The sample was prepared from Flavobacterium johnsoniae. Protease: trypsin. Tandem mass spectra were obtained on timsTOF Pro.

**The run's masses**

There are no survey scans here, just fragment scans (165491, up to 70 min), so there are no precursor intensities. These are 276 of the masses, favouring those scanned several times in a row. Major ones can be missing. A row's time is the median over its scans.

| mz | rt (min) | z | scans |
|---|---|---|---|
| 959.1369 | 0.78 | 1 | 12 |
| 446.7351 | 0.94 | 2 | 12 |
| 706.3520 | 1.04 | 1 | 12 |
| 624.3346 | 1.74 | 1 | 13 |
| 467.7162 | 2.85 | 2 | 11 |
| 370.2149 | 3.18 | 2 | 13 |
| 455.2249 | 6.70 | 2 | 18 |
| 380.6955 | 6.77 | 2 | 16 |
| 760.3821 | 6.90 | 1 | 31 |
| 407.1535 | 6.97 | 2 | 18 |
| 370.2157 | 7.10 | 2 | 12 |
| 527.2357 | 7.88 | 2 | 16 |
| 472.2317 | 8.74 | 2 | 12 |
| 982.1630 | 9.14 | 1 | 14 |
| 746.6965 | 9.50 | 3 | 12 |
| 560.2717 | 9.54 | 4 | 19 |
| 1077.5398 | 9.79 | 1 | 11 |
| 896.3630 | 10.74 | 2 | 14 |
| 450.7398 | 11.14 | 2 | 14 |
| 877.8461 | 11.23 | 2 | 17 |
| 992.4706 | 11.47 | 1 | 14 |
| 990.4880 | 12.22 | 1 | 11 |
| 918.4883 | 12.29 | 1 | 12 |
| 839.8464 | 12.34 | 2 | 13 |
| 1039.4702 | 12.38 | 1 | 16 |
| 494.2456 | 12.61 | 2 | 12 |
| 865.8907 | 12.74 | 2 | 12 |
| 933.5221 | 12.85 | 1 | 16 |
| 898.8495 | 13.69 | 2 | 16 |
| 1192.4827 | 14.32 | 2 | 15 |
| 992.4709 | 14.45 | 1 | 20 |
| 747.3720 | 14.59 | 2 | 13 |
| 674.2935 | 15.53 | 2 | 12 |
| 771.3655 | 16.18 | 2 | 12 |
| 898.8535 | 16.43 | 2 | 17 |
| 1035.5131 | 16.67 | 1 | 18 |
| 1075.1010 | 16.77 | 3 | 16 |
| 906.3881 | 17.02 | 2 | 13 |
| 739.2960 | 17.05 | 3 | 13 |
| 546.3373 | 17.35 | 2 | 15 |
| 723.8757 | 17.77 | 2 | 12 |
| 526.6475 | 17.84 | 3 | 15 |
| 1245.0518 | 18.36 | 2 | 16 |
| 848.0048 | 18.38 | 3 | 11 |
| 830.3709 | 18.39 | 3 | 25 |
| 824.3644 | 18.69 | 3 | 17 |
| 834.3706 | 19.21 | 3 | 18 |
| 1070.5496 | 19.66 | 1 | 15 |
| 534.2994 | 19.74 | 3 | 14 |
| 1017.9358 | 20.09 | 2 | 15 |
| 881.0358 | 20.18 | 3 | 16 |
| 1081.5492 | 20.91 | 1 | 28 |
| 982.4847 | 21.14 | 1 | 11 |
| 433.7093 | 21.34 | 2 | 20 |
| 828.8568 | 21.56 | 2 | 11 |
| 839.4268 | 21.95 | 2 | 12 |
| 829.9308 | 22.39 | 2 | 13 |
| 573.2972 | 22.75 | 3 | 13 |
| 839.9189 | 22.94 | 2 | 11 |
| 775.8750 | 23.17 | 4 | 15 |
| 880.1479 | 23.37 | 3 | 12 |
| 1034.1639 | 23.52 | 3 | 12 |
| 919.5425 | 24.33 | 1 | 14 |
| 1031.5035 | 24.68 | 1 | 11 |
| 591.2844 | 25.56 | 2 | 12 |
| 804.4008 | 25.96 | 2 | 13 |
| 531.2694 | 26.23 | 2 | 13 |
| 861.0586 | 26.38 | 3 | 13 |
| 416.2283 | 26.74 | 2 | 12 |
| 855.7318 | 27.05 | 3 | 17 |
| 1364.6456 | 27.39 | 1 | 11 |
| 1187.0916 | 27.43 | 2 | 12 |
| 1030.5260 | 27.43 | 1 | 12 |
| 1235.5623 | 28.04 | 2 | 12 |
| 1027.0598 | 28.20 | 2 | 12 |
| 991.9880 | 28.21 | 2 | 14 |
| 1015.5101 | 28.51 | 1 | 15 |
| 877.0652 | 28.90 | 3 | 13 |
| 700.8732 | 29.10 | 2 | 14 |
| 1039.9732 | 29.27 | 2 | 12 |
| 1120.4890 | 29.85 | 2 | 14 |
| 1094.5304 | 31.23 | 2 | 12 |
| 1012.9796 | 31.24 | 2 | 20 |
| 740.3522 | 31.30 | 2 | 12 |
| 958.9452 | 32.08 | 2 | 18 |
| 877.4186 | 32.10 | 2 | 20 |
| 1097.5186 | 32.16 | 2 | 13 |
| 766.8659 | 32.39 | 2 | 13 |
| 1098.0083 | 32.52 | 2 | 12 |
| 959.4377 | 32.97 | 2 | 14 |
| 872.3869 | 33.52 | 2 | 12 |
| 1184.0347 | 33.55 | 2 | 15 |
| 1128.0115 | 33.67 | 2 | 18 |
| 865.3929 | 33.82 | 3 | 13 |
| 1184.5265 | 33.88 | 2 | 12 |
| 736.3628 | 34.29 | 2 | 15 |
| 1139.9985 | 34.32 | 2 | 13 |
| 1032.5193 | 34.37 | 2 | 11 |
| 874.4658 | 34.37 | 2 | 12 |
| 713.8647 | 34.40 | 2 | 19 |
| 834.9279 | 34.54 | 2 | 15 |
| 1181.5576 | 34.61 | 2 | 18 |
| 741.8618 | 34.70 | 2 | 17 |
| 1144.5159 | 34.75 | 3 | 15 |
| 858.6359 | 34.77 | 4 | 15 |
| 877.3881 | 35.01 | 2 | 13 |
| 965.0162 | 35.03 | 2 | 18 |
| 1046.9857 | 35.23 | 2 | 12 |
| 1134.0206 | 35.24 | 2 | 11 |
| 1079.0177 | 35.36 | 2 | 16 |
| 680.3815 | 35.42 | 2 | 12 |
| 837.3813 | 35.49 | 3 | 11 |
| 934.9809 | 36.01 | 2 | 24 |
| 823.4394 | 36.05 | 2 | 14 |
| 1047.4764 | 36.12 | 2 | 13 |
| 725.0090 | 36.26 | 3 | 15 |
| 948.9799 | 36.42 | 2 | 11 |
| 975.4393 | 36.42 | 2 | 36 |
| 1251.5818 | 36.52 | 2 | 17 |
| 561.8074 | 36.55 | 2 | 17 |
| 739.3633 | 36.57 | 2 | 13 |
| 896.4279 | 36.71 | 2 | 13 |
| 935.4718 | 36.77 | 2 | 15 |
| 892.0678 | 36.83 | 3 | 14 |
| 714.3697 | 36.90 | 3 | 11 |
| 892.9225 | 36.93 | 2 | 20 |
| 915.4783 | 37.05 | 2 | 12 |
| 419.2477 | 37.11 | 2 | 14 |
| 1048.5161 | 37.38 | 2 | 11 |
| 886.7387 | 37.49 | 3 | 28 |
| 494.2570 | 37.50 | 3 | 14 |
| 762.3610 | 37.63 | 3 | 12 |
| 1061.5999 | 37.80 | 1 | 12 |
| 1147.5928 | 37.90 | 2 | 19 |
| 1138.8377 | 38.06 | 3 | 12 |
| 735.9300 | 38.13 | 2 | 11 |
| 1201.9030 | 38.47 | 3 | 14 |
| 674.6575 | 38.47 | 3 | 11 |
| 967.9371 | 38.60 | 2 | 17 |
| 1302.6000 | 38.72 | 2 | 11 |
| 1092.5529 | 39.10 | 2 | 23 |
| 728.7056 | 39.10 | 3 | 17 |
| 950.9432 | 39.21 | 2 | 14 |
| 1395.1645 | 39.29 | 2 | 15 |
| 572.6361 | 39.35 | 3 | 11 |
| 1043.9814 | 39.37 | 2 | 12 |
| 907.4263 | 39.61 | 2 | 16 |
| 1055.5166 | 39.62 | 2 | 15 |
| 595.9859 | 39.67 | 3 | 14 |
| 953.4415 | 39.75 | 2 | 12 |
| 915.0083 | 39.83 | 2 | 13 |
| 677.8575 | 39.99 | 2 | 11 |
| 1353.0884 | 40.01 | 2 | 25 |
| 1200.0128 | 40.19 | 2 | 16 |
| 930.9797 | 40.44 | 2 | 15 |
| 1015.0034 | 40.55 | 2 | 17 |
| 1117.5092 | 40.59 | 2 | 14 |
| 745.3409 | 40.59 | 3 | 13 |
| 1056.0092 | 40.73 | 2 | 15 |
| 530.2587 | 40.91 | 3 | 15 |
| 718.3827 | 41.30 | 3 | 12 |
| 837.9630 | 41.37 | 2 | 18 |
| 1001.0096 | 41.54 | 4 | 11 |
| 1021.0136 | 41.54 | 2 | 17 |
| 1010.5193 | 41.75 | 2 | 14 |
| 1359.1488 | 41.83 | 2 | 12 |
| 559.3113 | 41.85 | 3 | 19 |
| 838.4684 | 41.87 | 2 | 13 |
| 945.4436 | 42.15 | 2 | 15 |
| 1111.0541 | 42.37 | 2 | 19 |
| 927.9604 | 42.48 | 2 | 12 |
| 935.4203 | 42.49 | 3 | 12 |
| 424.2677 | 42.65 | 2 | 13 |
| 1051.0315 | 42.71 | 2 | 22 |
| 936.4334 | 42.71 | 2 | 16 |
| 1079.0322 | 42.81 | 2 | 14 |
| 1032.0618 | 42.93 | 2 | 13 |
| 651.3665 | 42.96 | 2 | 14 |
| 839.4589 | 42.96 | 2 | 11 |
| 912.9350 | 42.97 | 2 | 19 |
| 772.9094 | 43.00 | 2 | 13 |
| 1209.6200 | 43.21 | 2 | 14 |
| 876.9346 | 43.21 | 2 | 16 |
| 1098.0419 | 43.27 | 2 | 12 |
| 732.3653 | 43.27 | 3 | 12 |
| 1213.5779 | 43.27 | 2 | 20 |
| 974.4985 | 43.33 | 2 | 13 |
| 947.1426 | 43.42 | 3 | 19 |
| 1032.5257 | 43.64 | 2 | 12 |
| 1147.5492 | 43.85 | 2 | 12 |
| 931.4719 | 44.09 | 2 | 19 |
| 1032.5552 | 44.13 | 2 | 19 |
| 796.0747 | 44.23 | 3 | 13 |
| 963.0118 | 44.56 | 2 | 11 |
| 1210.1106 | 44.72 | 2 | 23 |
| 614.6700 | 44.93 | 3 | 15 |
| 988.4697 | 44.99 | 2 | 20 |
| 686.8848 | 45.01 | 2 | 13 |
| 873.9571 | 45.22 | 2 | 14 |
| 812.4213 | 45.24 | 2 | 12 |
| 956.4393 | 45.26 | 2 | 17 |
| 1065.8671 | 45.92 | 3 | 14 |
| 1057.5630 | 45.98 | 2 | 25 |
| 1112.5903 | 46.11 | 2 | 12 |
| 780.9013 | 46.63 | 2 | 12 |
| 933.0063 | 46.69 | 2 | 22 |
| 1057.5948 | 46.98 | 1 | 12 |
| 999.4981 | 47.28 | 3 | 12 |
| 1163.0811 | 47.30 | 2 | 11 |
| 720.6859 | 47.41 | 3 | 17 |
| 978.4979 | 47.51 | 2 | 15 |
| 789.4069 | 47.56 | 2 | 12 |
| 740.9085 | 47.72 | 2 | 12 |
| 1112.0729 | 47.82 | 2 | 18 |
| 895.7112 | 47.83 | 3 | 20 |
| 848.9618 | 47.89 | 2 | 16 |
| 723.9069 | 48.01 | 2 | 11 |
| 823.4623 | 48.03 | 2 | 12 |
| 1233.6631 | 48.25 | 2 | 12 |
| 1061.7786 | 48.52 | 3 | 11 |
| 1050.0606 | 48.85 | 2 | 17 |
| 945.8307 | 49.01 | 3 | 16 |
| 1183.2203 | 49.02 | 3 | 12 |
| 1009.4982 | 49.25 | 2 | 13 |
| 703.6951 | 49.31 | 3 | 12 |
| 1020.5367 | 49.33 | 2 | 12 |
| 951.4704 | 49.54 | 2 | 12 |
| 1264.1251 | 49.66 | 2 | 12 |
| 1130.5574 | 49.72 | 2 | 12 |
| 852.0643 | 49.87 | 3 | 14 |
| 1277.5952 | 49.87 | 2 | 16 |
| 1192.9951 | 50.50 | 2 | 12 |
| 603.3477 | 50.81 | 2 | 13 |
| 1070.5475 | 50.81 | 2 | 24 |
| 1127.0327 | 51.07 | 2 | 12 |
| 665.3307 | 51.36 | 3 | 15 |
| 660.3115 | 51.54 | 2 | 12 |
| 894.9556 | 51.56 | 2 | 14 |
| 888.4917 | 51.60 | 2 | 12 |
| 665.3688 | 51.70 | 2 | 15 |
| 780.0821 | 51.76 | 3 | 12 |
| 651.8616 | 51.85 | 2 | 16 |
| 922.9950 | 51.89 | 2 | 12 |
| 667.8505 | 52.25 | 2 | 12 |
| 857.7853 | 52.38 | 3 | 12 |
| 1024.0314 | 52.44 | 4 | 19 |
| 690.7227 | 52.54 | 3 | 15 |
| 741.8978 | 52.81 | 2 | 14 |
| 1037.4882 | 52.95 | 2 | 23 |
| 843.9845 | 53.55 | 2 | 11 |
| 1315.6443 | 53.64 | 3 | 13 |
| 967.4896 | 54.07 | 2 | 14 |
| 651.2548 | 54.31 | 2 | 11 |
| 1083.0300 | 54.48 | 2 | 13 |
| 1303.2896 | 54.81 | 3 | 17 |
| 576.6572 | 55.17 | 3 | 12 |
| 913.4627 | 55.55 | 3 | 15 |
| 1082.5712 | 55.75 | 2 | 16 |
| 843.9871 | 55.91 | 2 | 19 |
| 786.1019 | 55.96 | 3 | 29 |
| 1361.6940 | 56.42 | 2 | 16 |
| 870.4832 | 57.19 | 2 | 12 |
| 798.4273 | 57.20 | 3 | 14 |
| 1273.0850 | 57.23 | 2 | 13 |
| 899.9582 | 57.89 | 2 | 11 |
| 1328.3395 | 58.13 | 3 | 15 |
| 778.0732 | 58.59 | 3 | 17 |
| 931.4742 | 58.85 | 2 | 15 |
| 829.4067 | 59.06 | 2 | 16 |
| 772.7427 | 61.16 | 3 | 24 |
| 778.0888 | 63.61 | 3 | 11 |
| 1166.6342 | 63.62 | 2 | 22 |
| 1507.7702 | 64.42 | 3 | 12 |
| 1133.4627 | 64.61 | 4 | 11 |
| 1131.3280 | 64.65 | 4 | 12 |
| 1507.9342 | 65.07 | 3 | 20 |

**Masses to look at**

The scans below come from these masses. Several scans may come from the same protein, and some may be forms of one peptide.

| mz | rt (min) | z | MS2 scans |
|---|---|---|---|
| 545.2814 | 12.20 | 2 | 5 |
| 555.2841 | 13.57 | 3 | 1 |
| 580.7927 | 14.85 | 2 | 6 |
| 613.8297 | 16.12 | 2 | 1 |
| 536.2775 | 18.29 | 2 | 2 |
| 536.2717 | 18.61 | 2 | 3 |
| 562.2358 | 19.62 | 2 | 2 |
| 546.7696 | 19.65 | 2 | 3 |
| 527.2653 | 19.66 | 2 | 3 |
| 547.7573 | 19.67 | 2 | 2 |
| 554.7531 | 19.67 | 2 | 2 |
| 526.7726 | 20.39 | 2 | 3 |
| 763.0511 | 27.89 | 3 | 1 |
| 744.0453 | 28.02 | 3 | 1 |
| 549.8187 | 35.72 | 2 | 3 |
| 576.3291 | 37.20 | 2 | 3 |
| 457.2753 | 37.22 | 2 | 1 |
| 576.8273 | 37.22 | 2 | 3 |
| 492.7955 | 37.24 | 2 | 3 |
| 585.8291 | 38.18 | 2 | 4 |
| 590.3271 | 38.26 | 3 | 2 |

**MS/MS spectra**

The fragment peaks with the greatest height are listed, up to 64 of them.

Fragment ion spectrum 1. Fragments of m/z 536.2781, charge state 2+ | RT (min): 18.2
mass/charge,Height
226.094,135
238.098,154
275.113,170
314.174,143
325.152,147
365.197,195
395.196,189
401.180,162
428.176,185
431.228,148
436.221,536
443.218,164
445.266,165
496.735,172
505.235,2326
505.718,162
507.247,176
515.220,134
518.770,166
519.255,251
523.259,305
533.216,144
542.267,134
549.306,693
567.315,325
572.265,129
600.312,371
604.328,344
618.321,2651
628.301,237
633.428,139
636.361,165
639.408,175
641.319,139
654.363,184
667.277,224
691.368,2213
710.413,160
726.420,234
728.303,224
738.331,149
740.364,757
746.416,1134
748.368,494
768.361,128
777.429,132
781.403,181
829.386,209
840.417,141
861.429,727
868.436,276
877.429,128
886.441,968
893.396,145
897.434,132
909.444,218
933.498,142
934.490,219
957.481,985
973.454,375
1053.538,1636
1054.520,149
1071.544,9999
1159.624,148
Peptide call: IN(-17.03)DKLSQDR
Probability: 0.70
From: OmpA/MotB domain protein (Fjoh_0697, A5FM39), if the peptide is right
Assigned peaks: 365.197 (y6-NH3++) | 401.180 (y3-NH3) | 431.228 (y7++) | 436.221 (b4-H2O) | 505.235 (y4) | 549.306 (b5-H2O) | 567.315 (b5) | 600.312 (y5-H2O) | 618.321 (y5) | 746.416 (y6) | 897.434 (b8) | 1071.544 (precursor)

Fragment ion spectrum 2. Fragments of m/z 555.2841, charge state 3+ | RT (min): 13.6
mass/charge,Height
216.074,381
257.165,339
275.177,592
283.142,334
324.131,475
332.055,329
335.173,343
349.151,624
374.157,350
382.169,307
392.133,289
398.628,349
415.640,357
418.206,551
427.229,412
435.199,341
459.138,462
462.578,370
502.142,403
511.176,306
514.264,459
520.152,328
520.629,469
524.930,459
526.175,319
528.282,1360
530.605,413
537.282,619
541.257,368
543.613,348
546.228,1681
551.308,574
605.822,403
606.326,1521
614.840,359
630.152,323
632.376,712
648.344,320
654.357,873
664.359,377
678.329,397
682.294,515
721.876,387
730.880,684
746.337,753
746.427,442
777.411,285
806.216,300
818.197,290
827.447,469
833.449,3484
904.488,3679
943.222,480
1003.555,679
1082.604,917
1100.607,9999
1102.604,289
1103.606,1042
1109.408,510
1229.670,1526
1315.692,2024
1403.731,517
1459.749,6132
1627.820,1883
Peptide call: GFGSSQPVASNK(+57.02)TAAGK
Probability: 0.70
From: OmpA/MotB domain protein (Fjoh_0697, A5FM39), if the peptide is right
Assigned peaks: 349.151 (b4) | 546.228 (b6-H2O) | 606.326 (y12-NH3++) | 614.840 (y12++) | 632.376 (y6) | 654.357 (int. PVASNK(+57.02)) | 721.876 (y15-NH3++) | 746.427 (y7) | 833.449 (y8) | 904.488 (y9) | 1003.555 (y10) | 1082.604 (y11-H2O) | 1100.607 (y11) | 1315.692 (y13) | 1459.749 (y15)

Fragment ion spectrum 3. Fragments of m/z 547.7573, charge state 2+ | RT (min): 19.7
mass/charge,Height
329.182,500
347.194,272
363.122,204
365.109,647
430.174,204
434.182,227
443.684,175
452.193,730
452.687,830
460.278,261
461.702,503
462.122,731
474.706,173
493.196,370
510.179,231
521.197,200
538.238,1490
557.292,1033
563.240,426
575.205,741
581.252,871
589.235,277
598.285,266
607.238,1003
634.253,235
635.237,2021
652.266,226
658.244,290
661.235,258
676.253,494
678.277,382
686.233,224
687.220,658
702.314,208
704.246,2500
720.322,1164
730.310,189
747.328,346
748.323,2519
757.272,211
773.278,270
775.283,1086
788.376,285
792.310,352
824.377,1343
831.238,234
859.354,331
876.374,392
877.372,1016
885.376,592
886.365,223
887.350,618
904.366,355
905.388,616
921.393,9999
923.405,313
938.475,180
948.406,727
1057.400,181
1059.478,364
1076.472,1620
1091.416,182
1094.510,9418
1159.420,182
Peptide call: GVNPENLEAK with an aluminium ion in place of three protons (+23.958 Da); the site is not settled
Probability: 0.90
From: OmpA/MotB domain protein (Fjoh_0697, A5FM39)
Assigned peaks: 329.182 (y3-H2O) | 347.194 (y3) | 460.278 (y4) | 510.179 (int. E(+23.96)NLE) | 521.197 (b5) | 557.292 (y5-NH3) | 635.237 (b6) | 730.310 (b7-H2O) | 748.323 (b7) | 824.377 (y7) | 859.354 (b8-H2O) | 877.372 (b8) | 921.393 (y8-NH3) | 948.406 (b9) | 1094.510 (precursor)

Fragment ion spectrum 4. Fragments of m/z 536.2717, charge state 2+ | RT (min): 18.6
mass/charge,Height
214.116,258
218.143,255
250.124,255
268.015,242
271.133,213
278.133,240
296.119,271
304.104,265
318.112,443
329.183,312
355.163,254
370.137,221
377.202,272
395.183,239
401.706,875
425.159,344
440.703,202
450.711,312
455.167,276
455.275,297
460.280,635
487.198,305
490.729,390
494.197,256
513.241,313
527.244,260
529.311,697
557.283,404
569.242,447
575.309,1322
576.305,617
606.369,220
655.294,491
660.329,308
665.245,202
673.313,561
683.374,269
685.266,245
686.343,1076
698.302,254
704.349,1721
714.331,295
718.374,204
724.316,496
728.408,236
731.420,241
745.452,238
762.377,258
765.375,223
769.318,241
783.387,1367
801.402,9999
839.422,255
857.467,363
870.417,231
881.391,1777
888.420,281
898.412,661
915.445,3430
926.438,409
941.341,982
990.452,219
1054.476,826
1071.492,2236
Peptide call: GVNPEN(+0.98)LEAK
Probability: 0.99
From: OmpA/MotB domain protein (Fjoh_0697, A5FM39)
Assigned peaks: 329.183 (y3-H2O) | 460.280 (y4) | 575.309 (y5) | 655.294 (int. PEN(+0.98)LEA) | 686.343 (y6-H2O) | 704.349 (y6) | 783.387 (y7-H2O) | 801.402 (y7) | 898.412 (y8-NH3) | 915.445 (y8)

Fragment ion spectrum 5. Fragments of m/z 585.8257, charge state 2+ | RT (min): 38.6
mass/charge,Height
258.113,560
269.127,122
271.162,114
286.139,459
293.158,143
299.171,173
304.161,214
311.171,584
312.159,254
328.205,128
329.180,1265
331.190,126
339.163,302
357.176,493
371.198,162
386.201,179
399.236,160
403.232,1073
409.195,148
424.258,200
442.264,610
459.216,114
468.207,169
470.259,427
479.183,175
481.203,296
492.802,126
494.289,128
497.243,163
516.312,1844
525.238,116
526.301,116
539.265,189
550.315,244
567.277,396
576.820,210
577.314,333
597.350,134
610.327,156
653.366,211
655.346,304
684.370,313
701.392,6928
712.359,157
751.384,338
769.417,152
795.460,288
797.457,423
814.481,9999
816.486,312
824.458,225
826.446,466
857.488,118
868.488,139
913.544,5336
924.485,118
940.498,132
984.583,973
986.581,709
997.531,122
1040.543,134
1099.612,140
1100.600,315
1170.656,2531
Peptide call: AN(+0.98)AVLNALVER
Probability: 0.99
From: OmpA/MotB domain protein (Fjoh_0697, A5FM39)
Assigned peaks: 258.113 (b3) | 286.139 (int. N(+0.98)AV) | 299.171 (int. LNA) | 304.161 (y2) | 329.180 (a4) | 339.163 (b4-H2O) | 357.176 (b4) | 386.201 (y3-NH3) | 399.236 (y7-NH3++) | 403.232 (y3) | 442.264 (a5) | 470.259 (b5) | 492.802 (y9++) | 516.312 (y4) | 550.315 (y10++) | 567.277 (b6-NH3) | 576.820 (precursor-H2O++) | 577.314 (precursor-NH3++) | 655.346 (b7) | 684.370 (y6-NH3) | 701.392 (y6) | 751.384 (b8-NH3) | 797.457 (y7-NH3) | 814.481 (y7) | 913.544 (y8) | 984.583 (y9) | 1099.612 (y10) | 1170.656 (precursor)

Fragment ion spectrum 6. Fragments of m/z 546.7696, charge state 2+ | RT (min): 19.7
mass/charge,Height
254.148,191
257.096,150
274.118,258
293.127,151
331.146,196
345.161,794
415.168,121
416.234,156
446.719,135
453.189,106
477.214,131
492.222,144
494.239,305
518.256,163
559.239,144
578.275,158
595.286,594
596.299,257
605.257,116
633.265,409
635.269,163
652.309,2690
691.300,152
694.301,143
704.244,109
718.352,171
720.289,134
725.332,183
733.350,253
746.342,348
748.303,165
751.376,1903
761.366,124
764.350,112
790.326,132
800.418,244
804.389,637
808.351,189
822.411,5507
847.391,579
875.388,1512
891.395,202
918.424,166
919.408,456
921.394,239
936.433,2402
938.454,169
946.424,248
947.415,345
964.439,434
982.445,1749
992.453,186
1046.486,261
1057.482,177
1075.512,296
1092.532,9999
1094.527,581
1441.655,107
Relative to scan 3, the neutral mass is about 1.98 Da lighter. Moved by the same mass: that scan's b6 to 633.265, b7 to 746.342, b8 to 875.388, b9 to 946.424, y7 to 822.411.
Peptide call: GVNPENLEAK plus a sodium ion in place of a proton (+21.982 Da), site not determined
Probability: 0.90
From: OmpA/MotB domain protein (Fjoh_0697, A5FM39)
Assigned peaks: 518.256 (y9++) | 605.257 (int. PE(+21.98)NLE) | 633.265 (b6) | 718.352 (a7) | 725.332 (y6) | 746.342 (b7) | 804.389 (y7-H2O) | 822.411 (y7) | 847.391 (a8) | 875.388 (b8) | 918.424 (y8-H2O) | 919.408 (y8-NH3) | 936.433 (y8) | 946.424 (b9) | 1092.532 (precursor)

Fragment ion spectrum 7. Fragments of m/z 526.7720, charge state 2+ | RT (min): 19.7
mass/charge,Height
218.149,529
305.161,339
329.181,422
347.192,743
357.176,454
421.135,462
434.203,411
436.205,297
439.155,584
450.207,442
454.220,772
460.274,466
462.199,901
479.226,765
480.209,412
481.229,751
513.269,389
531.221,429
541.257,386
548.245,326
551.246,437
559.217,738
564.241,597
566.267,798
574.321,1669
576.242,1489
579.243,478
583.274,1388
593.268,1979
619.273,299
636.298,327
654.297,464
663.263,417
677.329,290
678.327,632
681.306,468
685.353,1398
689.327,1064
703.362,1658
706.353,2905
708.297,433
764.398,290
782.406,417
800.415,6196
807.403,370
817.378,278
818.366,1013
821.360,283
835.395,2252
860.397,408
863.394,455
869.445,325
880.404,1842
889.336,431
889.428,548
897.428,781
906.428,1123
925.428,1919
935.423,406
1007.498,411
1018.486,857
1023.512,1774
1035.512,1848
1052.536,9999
Peptide call: unidentified

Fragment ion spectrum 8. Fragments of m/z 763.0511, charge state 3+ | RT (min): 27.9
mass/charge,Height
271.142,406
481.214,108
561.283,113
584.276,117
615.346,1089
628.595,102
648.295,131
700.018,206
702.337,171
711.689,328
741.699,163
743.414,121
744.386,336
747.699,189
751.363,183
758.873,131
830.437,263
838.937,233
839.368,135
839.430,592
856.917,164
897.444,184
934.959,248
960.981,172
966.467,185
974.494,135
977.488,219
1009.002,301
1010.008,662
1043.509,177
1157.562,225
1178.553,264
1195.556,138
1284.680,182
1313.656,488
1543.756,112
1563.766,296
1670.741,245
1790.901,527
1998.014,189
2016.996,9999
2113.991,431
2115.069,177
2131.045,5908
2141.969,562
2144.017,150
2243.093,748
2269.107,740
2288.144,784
Relative to scan 4, the neutral mass is about 1215.60 Da heavier. Moved by the same mass: that scan's y5 to 1790.901 (y17 here), y7 to 2016.996 (y19 here), y8 to 2131.045 (y20 here).
Peptide call: GVNPENLEAK(+57.02)GFGSSQPVASNK
Probability: 0.65
Close rivals: GVNPENLE(+57.02)AKGFGSSQPVASNK 0.05
From: OmpA/MotB domain protein (Fjoh_0697, A5FM39), if the peptide is right
Assigned peaks for the leading candidate: 271.142 (b3) | 561.283 (y11++) | 615.346 (y6) | 743.414 (y7) | 830.437 (y8) | 838.937 (y16++) | 934.959 (b18++) | 974.494 (y10) | 1009.002 (y19++) | 1313.656 (b12) | 1563.766 (y15) | 1790.901 (y17) | 2016.996 (y19) | 2131.045 (y20)

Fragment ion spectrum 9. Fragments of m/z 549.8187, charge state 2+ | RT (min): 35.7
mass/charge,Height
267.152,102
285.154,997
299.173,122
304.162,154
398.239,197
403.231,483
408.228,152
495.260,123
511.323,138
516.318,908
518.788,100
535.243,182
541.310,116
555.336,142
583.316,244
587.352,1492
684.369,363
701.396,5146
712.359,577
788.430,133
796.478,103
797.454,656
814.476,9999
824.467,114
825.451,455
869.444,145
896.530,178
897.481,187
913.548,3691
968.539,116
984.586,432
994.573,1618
Compared with scan 5, this peptide measures about 72.01 Da lighter. Shared peaks include that scan's y2, y3, y4, y6, y7, y8 and y9. Moved by the same mass: that scan's b4 to 285.154 (b3 here), b5 to 398.239 (b4 here).
Peptide call: NAVLNALVER
Probability: 0.99
From: OmpA/MotB domain protein (Fjoh_0697, A5FM39)
Assigned peaks: 285.154 (b3) | 299.173 (int. LNA) | 304.162 (y2) | 398.239 (b4) | 403.231 (y3) | 495.260 (b5-NH3) | 516.318 (y4) | 541.310 (precursor-NH3++) | 583.316 (b6) | 587.352 (y5) | 684.369 (y6-NH3) | 701.396 (y6) | 797.454 (y7-NH3) | 814.476 (y7) | 913.548 (y8) | 984.586 (y9)

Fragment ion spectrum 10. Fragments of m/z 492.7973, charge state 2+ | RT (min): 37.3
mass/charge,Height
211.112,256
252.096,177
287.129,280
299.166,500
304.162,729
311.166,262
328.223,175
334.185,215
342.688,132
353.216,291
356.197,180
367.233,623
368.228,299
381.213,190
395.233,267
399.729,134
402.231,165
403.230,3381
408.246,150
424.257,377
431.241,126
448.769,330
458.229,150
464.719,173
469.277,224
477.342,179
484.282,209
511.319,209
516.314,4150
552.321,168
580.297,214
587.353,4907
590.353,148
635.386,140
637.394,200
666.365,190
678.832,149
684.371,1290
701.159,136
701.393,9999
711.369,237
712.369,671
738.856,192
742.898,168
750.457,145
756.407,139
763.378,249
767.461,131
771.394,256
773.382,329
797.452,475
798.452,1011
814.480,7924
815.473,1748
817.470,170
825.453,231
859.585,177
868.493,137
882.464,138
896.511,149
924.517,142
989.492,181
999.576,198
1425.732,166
Relative to scan 9, the neutral mass is about 114.04 Da lighter. The peaks in common include that scan's y2, y3, y4, y5, y6 and y7. Moved by the same mass: that scan's b6 to 469.277 (b5 here).
Peptide call: AVLNALVER
Probability: 0.99
From: OmpA/MotB domain protein (Fjoh_0697, A5FM39)
Assigned peaks: 304.162 (y2) | 342.688 (y6-NH3++) | 381.213 (b4-NH3) | 403.230 (y3) | 469.277 (b5) | 484.282 (precursor-NH3++) | 516.314 (y4) | 587.353 (y5) | 684.371 (y6-NH3) | 701.393 (y6) | 797.452 (y7-NH3) | 814.480 (y7)

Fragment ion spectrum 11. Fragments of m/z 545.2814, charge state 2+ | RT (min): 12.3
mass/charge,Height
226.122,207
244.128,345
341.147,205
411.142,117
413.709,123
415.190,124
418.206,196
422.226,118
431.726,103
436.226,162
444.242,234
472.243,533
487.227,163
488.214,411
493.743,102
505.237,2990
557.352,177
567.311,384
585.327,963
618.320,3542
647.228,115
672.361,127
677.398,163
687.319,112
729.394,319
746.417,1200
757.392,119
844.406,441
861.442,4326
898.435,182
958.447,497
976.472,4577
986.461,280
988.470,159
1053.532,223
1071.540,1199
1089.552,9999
Peptide call: IN(+0.98)DKLSQDR
Probability: 0.99
From: OmpA/MotB domain protein (Fjoh_0697, A5FM39)
Assigned peaks: 244.128 (int. DK) | 418.206 (y3) | 422.226 (y7-H2O++) | 472.243 (b4) | 487.227 (y4-H2O) | 488.214 (y4-NH3) | 505.237 (y4) | 567.311 (b5-H2O) | 585.327 (b5) | 618.320 (y5) | 672.361 (b6) | 729.394 (y6-NH3) | 746.417 (y6) | 844.406 (y7-NH3) | 861.442 (y7) | 976.472 (y8) | 1089.552 (precursor)

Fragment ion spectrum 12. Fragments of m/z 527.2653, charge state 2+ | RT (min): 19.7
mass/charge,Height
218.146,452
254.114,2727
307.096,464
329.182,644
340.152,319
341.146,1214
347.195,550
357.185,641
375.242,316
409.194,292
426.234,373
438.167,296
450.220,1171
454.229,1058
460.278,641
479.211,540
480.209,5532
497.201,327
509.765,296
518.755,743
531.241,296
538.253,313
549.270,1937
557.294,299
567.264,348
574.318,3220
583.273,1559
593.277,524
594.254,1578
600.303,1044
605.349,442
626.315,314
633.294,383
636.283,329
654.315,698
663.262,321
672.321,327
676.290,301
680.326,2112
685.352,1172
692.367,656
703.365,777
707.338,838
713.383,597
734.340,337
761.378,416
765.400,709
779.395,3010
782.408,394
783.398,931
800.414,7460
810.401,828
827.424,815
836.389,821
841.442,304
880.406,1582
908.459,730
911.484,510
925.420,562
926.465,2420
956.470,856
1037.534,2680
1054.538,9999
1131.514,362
Relative to scan 6, this peptide measures about 39.01 Da lighter. Shifted by that mass: that scan's b6 to 594.254, b7 to 707.338, b8 to 836.389.
Peptide call: GVN(-17.03)PENLEAK
Probability: 0.75
From: OmpA/MotB domain protein (Fjoh_0697, A5FM39), if the peptide is right
Assigned peaks: 218.146 (y2) | 254.114 (b3) | 329.182 (y3-H2O) | 341.146 (int. PEN) | 347.195 (y3) | 454.229 (int. PENL) | 460.278 (y4) | 480.209 (b5) | 518.755 (precursor-NH3++) | 557.294 (y5-NH3) | 574.318 (y5) | 583.273 (int. PENLE) | 594.254 (b6) | 654.315 (int. PENLEA) | 685.352 (y6-H2O) | 703.365 (y6) | 707.338 (b7) | 782.408 (y7-H2O) | 783.398 (y7-NH3) | 800.414 (y7) | 836.389 (b8) | 880.406 (y8-NH3)

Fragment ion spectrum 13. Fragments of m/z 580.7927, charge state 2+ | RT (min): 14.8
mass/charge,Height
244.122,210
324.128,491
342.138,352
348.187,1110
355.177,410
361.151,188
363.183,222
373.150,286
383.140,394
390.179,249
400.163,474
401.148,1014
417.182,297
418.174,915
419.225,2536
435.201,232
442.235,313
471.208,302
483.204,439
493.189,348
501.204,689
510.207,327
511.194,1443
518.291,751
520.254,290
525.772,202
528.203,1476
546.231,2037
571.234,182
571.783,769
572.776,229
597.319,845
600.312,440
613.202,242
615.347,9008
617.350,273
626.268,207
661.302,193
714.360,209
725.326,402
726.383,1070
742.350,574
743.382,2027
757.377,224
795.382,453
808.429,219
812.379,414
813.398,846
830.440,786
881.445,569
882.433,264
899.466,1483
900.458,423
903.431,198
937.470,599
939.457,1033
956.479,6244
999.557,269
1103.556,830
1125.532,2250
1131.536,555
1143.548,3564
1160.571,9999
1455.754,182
Peptide call: GFGS(-18.01)SQPVASNK
Probability: 0.90
From: OmpA/MotB domain protein (Fjoh_0697, A5FM39)
Assigned peaks: 348.187 (y3) | 361.151 (int. FGS(-18.01)S) | 390.179 (a5) | 400.163 (b5-H2O) | 418.174 (b5) | 419.225 (y4) | 518.291 (y5) | 546.231 (b6) | 571.783 (precursor-H2O++) | 615.347 (y6) | 626.268 (b7-NH3) | 714.360 (a8) | 725.326 (b8-NH3) | 726.383 (y7-NH3) | 742.350 (b8) | 795.382 (b9-H2O) | 813.398 (b9) | 830.440 (y8) | 881.445 (y9-H2O) | 882.433 (y9-NH3) | 899.466 (y9) | 939.457 (y10-NH3) | 956.479 (y10) | 1103.556 (y11) | 1160.571 (precursor)

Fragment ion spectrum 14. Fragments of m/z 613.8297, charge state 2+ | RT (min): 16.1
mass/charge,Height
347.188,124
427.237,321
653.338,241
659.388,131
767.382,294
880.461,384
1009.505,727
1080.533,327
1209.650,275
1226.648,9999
Compared with scan 3, the neutral mass is about 132.14 Da heavier. The peaks in common include scan 3's y3. Moved by the same mass: that scan's b5 to 653.338 (b6 here), b6 to 767.382 (b7 here), b7 to 880.461 (b8 here), b8 to 1009.505 (b9 here), b9 to 1080.533 (b10 here).
Peptide call: RGVNPENLEAK
Probability: 0.99
From: OmpA/MotB domain protein (Fjoh_0697, A5FM39)
Assigned peaks: 347.188 (y3) | 427.237 (b4) | 653.338 (b6) | 767.382 (b7) | 880.461 (b8) | 1009.505 (b9) | 1080.533 (b10) | 1226.648 (precursor)

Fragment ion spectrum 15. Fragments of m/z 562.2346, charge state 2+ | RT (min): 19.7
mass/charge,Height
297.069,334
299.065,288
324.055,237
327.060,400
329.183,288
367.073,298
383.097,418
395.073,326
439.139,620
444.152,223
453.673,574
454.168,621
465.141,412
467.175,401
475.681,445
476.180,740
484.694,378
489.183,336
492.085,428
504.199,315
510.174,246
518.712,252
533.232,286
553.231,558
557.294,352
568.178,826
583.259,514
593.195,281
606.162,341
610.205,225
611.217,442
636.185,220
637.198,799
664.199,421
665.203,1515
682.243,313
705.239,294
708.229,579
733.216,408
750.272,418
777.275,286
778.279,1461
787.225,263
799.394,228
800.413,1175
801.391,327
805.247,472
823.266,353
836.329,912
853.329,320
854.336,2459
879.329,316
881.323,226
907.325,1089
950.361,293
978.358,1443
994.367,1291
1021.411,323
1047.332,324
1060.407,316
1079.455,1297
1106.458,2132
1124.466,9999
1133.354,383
Peptide call: GVNPENLEAK with an iron(III) ion in place of three protons (+52.911 Da); the site is not settled
Probability: 0.40
From: OmpA/MotB domain protein (Fjoh_0697, A5FM39), if the peptide is right
Assigned peaks: 329.183 (y3-H2O) | 475.681 (y8-NH3++) | 553.231 (precursor-H2O++) | 557.294 (y5-NH3) | 664.199 (b6) | 777.275 (b7) | 853.329 (y7) | 950.361 (y8-NH3)

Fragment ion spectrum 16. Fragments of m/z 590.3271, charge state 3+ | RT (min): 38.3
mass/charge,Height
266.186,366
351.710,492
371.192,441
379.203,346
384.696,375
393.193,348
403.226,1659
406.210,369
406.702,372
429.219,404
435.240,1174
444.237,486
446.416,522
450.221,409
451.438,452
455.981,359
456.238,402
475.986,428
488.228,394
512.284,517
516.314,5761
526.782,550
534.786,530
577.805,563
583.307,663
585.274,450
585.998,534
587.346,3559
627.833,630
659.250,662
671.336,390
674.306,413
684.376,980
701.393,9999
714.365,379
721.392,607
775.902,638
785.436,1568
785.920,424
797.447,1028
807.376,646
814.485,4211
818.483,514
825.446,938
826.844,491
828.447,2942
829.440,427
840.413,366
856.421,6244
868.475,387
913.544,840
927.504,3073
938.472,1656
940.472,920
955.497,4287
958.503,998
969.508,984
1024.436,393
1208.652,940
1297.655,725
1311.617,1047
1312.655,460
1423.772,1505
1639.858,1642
Against scan 9, the neutral mass is about 670.34 Da heavier. Shared peaks include scan 9's y3, y4, y5, y6, y7 and y8. Shifted by that mass: scan 9's b3 to 955.497 (b9 here).
Peptide call: LSQDRANAVLNALVER
Probability: 0.99
From: OmpA/MotB domain protein (Fjoh_0697, A5FM39)
Assigned peaks: 393.193 (b7++) | 403.226 (y3) | 516.314 (y4) | 534.786 (b10++) | 583.307 (b11-NH3++) | 587.346 (y5) | 671.336 (b6) | 684.376 (y6-NH3) | 701.393 (y6) | 797.447 (y7-NH3) | 814.485 (y7) | 828.447 (y15++) | 856.421 (b8) | 913.544 (y8) | 938.472 (b9-NH3) | 955.497 (b9) | 1423.772 (y13-NH3)

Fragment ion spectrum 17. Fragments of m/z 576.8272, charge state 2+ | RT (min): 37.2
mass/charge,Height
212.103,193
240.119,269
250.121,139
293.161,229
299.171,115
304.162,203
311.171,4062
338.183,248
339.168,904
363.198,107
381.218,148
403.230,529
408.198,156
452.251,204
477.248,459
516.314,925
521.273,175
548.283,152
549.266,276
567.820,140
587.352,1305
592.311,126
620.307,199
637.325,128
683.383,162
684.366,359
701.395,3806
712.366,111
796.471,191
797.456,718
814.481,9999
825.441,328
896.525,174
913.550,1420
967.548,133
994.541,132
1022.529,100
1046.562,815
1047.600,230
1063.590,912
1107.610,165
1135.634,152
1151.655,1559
Against scan 5, this peptide measures about 18.00 Da lighter. The peaks in common include that scan's y2, y3, y4, y6, y7 and y8. Moved by the same mass: scan 5's b5 to 452.251.
Peptide call: AN(-17.03)AVLNALVER
Probability: 0.70
From: OmpA/MotB domain protein (Fjoh_0697, A5FM39), if the peptide is right
Assigned peaks: 212.103 (a3) | 299.171 (int. LNA) | 304.162 (y2) | 311.171 (a4) | 339.168 (b4) | 403.230 (y3) | 452.251 (b5) | 516.314 (y4) | 548.283 (b6-H2O) | 549.266 (b6-NH3) | 567.820 (precursor-H2O++) | 587.352 (y5) | 620.307 (b7-NH3) | 637.325 (b7) | 683.383 (y6-H2O) | 684.366 (y6-NH3) | 701.395 (y6) | 796.471 (y7-H2O) | 797.456 (y7-NH3) | 814.481 (y7) | 896.525 (y8-NH3) | 913.550 (y8) | 1063.590 (y10-H2O)

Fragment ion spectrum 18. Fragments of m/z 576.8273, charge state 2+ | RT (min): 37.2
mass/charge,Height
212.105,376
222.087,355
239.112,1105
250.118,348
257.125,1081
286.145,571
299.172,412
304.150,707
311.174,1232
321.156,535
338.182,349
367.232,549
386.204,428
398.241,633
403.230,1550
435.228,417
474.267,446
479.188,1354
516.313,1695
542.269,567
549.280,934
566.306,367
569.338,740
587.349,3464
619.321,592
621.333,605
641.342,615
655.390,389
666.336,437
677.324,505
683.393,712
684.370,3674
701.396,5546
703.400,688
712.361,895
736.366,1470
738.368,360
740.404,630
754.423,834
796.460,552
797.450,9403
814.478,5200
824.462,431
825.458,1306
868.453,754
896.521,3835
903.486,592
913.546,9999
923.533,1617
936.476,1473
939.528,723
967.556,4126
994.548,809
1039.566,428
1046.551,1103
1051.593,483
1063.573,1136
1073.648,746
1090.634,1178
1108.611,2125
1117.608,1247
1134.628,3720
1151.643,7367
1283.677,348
Peptide call: no peptide assigned

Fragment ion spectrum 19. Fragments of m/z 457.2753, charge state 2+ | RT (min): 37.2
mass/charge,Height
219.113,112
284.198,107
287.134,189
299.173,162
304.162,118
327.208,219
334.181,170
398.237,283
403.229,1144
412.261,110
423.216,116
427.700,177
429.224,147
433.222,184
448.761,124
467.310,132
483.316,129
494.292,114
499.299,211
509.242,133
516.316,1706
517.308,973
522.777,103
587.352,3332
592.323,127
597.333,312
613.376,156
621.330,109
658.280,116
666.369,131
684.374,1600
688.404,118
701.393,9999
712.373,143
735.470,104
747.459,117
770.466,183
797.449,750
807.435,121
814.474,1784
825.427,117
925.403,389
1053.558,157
Relative to scan 10, this peptide measures about 71.04 Da lighter. Recurring here: scan 10's y2, y3, y4, y5, y6 and y7. Shifted by that mass: scan 10's b5 to 398.237 (b4 here).
Peptide call: VLNALVER
Probability: 0.99
From: OmpA/MotB domain protein (Fjoh_0697, A5FM39)
Assigned peaks: 284.198 (int. ALV) | 287.134 (y2-NH3) | 299.173 (int. LNA) | 304.162 (y2) | 327.208 (b3) | 398.237 (b4) | 403.229 (y3) | 448.761 (precursor-NH3++) | 494.292 (b5-NH3) | 516.316 (y4) | 587.352 (y5) | 684.374 (y6-NH3) | 701.393 (y6) | 797.449 (y7-NH3) | 814.474 (y7)

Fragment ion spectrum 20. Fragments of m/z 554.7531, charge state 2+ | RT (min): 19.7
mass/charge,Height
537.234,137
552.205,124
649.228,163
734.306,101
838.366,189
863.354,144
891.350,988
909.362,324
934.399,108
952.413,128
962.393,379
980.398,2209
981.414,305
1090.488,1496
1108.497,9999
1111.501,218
Peptide call: GVNPENLEAK, carrying a calcium ion in place of two protons (+37.947 Da) at an undetermined site
Probability: 0.40
From: OmpA/MotB domain protein (Fjoh_0697, A5FM39), if the peptide is right
Assigned peaks: 649.228 (b6) | 838.366 (y7) | 891.350 (b8) | 934.399 (y8-H2O) | 952.413 (y8) | 962.393 (b9) | 1108.497 (precursor)

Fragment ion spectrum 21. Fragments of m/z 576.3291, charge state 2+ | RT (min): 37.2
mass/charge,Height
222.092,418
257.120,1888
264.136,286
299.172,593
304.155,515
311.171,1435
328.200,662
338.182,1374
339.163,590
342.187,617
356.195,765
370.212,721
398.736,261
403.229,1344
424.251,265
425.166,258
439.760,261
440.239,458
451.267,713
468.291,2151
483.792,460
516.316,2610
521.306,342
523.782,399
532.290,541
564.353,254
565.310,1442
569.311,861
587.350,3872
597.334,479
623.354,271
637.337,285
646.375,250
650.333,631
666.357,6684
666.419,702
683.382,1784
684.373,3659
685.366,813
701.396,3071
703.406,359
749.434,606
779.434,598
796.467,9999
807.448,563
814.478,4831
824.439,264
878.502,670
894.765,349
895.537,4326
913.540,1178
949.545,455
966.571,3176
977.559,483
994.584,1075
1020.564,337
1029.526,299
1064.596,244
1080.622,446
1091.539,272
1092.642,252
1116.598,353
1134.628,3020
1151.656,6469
Peptide call: unknown

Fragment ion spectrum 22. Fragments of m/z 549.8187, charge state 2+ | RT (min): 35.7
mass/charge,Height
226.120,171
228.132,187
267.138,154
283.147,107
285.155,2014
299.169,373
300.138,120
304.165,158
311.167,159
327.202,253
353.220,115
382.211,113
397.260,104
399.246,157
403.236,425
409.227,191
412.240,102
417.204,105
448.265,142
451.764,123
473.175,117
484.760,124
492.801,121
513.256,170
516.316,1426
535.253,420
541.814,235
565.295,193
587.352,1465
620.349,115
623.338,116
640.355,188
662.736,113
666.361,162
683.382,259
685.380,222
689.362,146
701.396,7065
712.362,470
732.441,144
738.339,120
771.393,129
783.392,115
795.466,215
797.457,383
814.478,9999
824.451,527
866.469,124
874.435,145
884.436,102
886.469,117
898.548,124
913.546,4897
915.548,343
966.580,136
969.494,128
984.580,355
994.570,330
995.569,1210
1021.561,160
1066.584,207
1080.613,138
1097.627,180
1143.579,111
The same precursor as scan 9 and at about the same time. Recurring here: that scan's y2, y3, y4, y5, y6, y7, y8 and y9.
Peptide call: NAVLNALVER
Probability: 0.99
From: OmpA/MotB domain protein (Fjoh_0697, A5FM39)
Assigned peaks: 285.155 (b3) | 304.165 (y2) | 327.202 (int. VLN) | 403.236 (y3) | 448.265 (y8-H2O++) | 492.801 (y9++) | 516.316 (y4) | 587.352 (y5) | 683.382 (y6-H2O) | 701.396 (y6) | 795.466 (b8) | 797.457 (y7-NH3) | 814.478 (y7) | 913.546 (y8) | 966.580 (y9-H2O) | 984.580 (y9)

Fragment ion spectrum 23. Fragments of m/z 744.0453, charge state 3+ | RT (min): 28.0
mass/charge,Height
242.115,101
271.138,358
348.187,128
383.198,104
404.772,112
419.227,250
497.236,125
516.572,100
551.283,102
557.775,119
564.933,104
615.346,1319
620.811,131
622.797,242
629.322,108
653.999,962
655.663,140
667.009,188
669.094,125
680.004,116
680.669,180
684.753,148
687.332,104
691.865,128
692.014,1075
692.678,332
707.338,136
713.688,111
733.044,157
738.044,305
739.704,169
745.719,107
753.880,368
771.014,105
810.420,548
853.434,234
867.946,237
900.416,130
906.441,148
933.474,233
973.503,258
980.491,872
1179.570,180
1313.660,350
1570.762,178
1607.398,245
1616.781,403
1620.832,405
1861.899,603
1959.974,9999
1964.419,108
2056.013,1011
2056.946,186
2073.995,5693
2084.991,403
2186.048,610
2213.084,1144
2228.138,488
Against scan 13, the neutral mass is about 1069.54 Da heavier. Recurring here: that scan's y3, y4 and y6.
Peptide call: GVNPENLEAKGFGSSQPVASNK
Probability: 0.90
From: OmpA/MotB domain protein (Fjoh_0697, A5FM39)
Assigned peaks: 271.138 (b3) | 348.187 (y3) | 419.227 (y4) | 497.236 (b5) | 615.346 (y6) | 653.999 (y19+++) | 692.014 (y20+++) | 707.338 (b7-NH3) | 738.044 (precursor-H2O+++) | 753.880 (y15++) | 810.420 (y16++) | 906.441 (b18++) | 980.491 (y19++) | 1313.660 (b13) | 1959.974 (y19) | 2056.013 (y20-H2O) | 2073.995 (y20)

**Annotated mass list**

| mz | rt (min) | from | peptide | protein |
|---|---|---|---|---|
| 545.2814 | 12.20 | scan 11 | IN(+0.98)DKLSQDR | OmpA/MotB domain protein (A5FM39) |
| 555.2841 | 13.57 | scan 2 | GFGSSQPVASNK(+57.02)TAAGK (uncertain) | OmpA/MotB domain protein (A5FM39), if the peptide is right |
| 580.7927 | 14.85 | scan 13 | GFGS(-18.01)SQPVASNK | OmpA/MotB domain protein (A5FM39) |
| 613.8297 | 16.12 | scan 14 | RGVNPENLEAK | OmpA/MotB domain protein (A5FM39) |
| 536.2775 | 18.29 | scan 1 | IN(-17.03)DKLSQDR (uncertain) | OmpA/MotB domain protein (A5FM39), if the peptide is right |
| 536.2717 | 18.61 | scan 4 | GVNPEN(+0.98)LEAK | OmpA/MotB domain protein (A5FM39) |
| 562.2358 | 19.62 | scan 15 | GVNPENLEAK with an iron(III) ion in place of three protons (+52.911 Da); the site is not settled (only a guess) | OmpA/MotB domain protein (A5FM39), if the peptide is right |
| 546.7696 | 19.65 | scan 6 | GVNPENLEAK, carrying a sodium ion in place of a proton (+21.982 Da) at an undetermined site | OmpA/MotB domain protein (A5FM39) |
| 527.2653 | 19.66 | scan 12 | GVN(-17.03)PENLEAK (uncertain) | OmpA/MotB domain protein (A5FM39), if the peptide is right |
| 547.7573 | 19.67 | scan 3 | GVNPENLEAK and an aluminium ion in place of three protons (+23.958 Da), position not fixed by the fragments | OmpA/MotB domain protein (A5FM39) |
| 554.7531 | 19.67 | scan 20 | GVNPENLEAK + a calcium ion in place of two protons (+37.947 Da) (site open) (only a guess) | OmpA/MotB domain protein (A5FM39), if the peptide is right |
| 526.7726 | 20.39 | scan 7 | unknown | - |
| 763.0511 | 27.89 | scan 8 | GVNPENLEAK(+57.02)GFGSSQPVASNK (uncertain) | OmpA/MotB domain protein (A5FM39), if the peptide is right |
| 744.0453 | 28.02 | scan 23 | GVNPENLEAKGFGSSQPVASNK | OmpA/MotB domain protein (A5FM39) |
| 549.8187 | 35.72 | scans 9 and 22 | NAVLNALVER | OmpA/MotB domain protein (A5FM39) |
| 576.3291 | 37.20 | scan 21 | unknown | - |
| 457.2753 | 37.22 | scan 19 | VLNALVER | OmpA/MotB domain protein (A5FM39) |
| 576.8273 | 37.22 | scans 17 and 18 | AN(-17.03)AVLNALVER (uncertain) | OmpA/MotB domain protein (A5FM39), if the peptide is right |
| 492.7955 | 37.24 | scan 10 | AVLNALVER | OmpA/MotB domain protein (A5FM39) |
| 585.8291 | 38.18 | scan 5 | AN(+0.98)AVLNALVER | OmpA/MotB domain protein (A5FM39) |
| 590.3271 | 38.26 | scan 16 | LSQDRANAVLNALVER | OmpA/MotB domain protein (A5FM39) |

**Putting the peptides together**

- Scans 3, 4, 5, 6, 9, 10, 11, 13, 14, 16, 19, 22 and 23: 10 peptides of OmpA/MotB domain protein (Fjoh_0697, A5FM39). These scans cover residues 422-463 of its 487 residues. Scans 1, 2, 8, 12, 15, 17 and 20 may belong here too.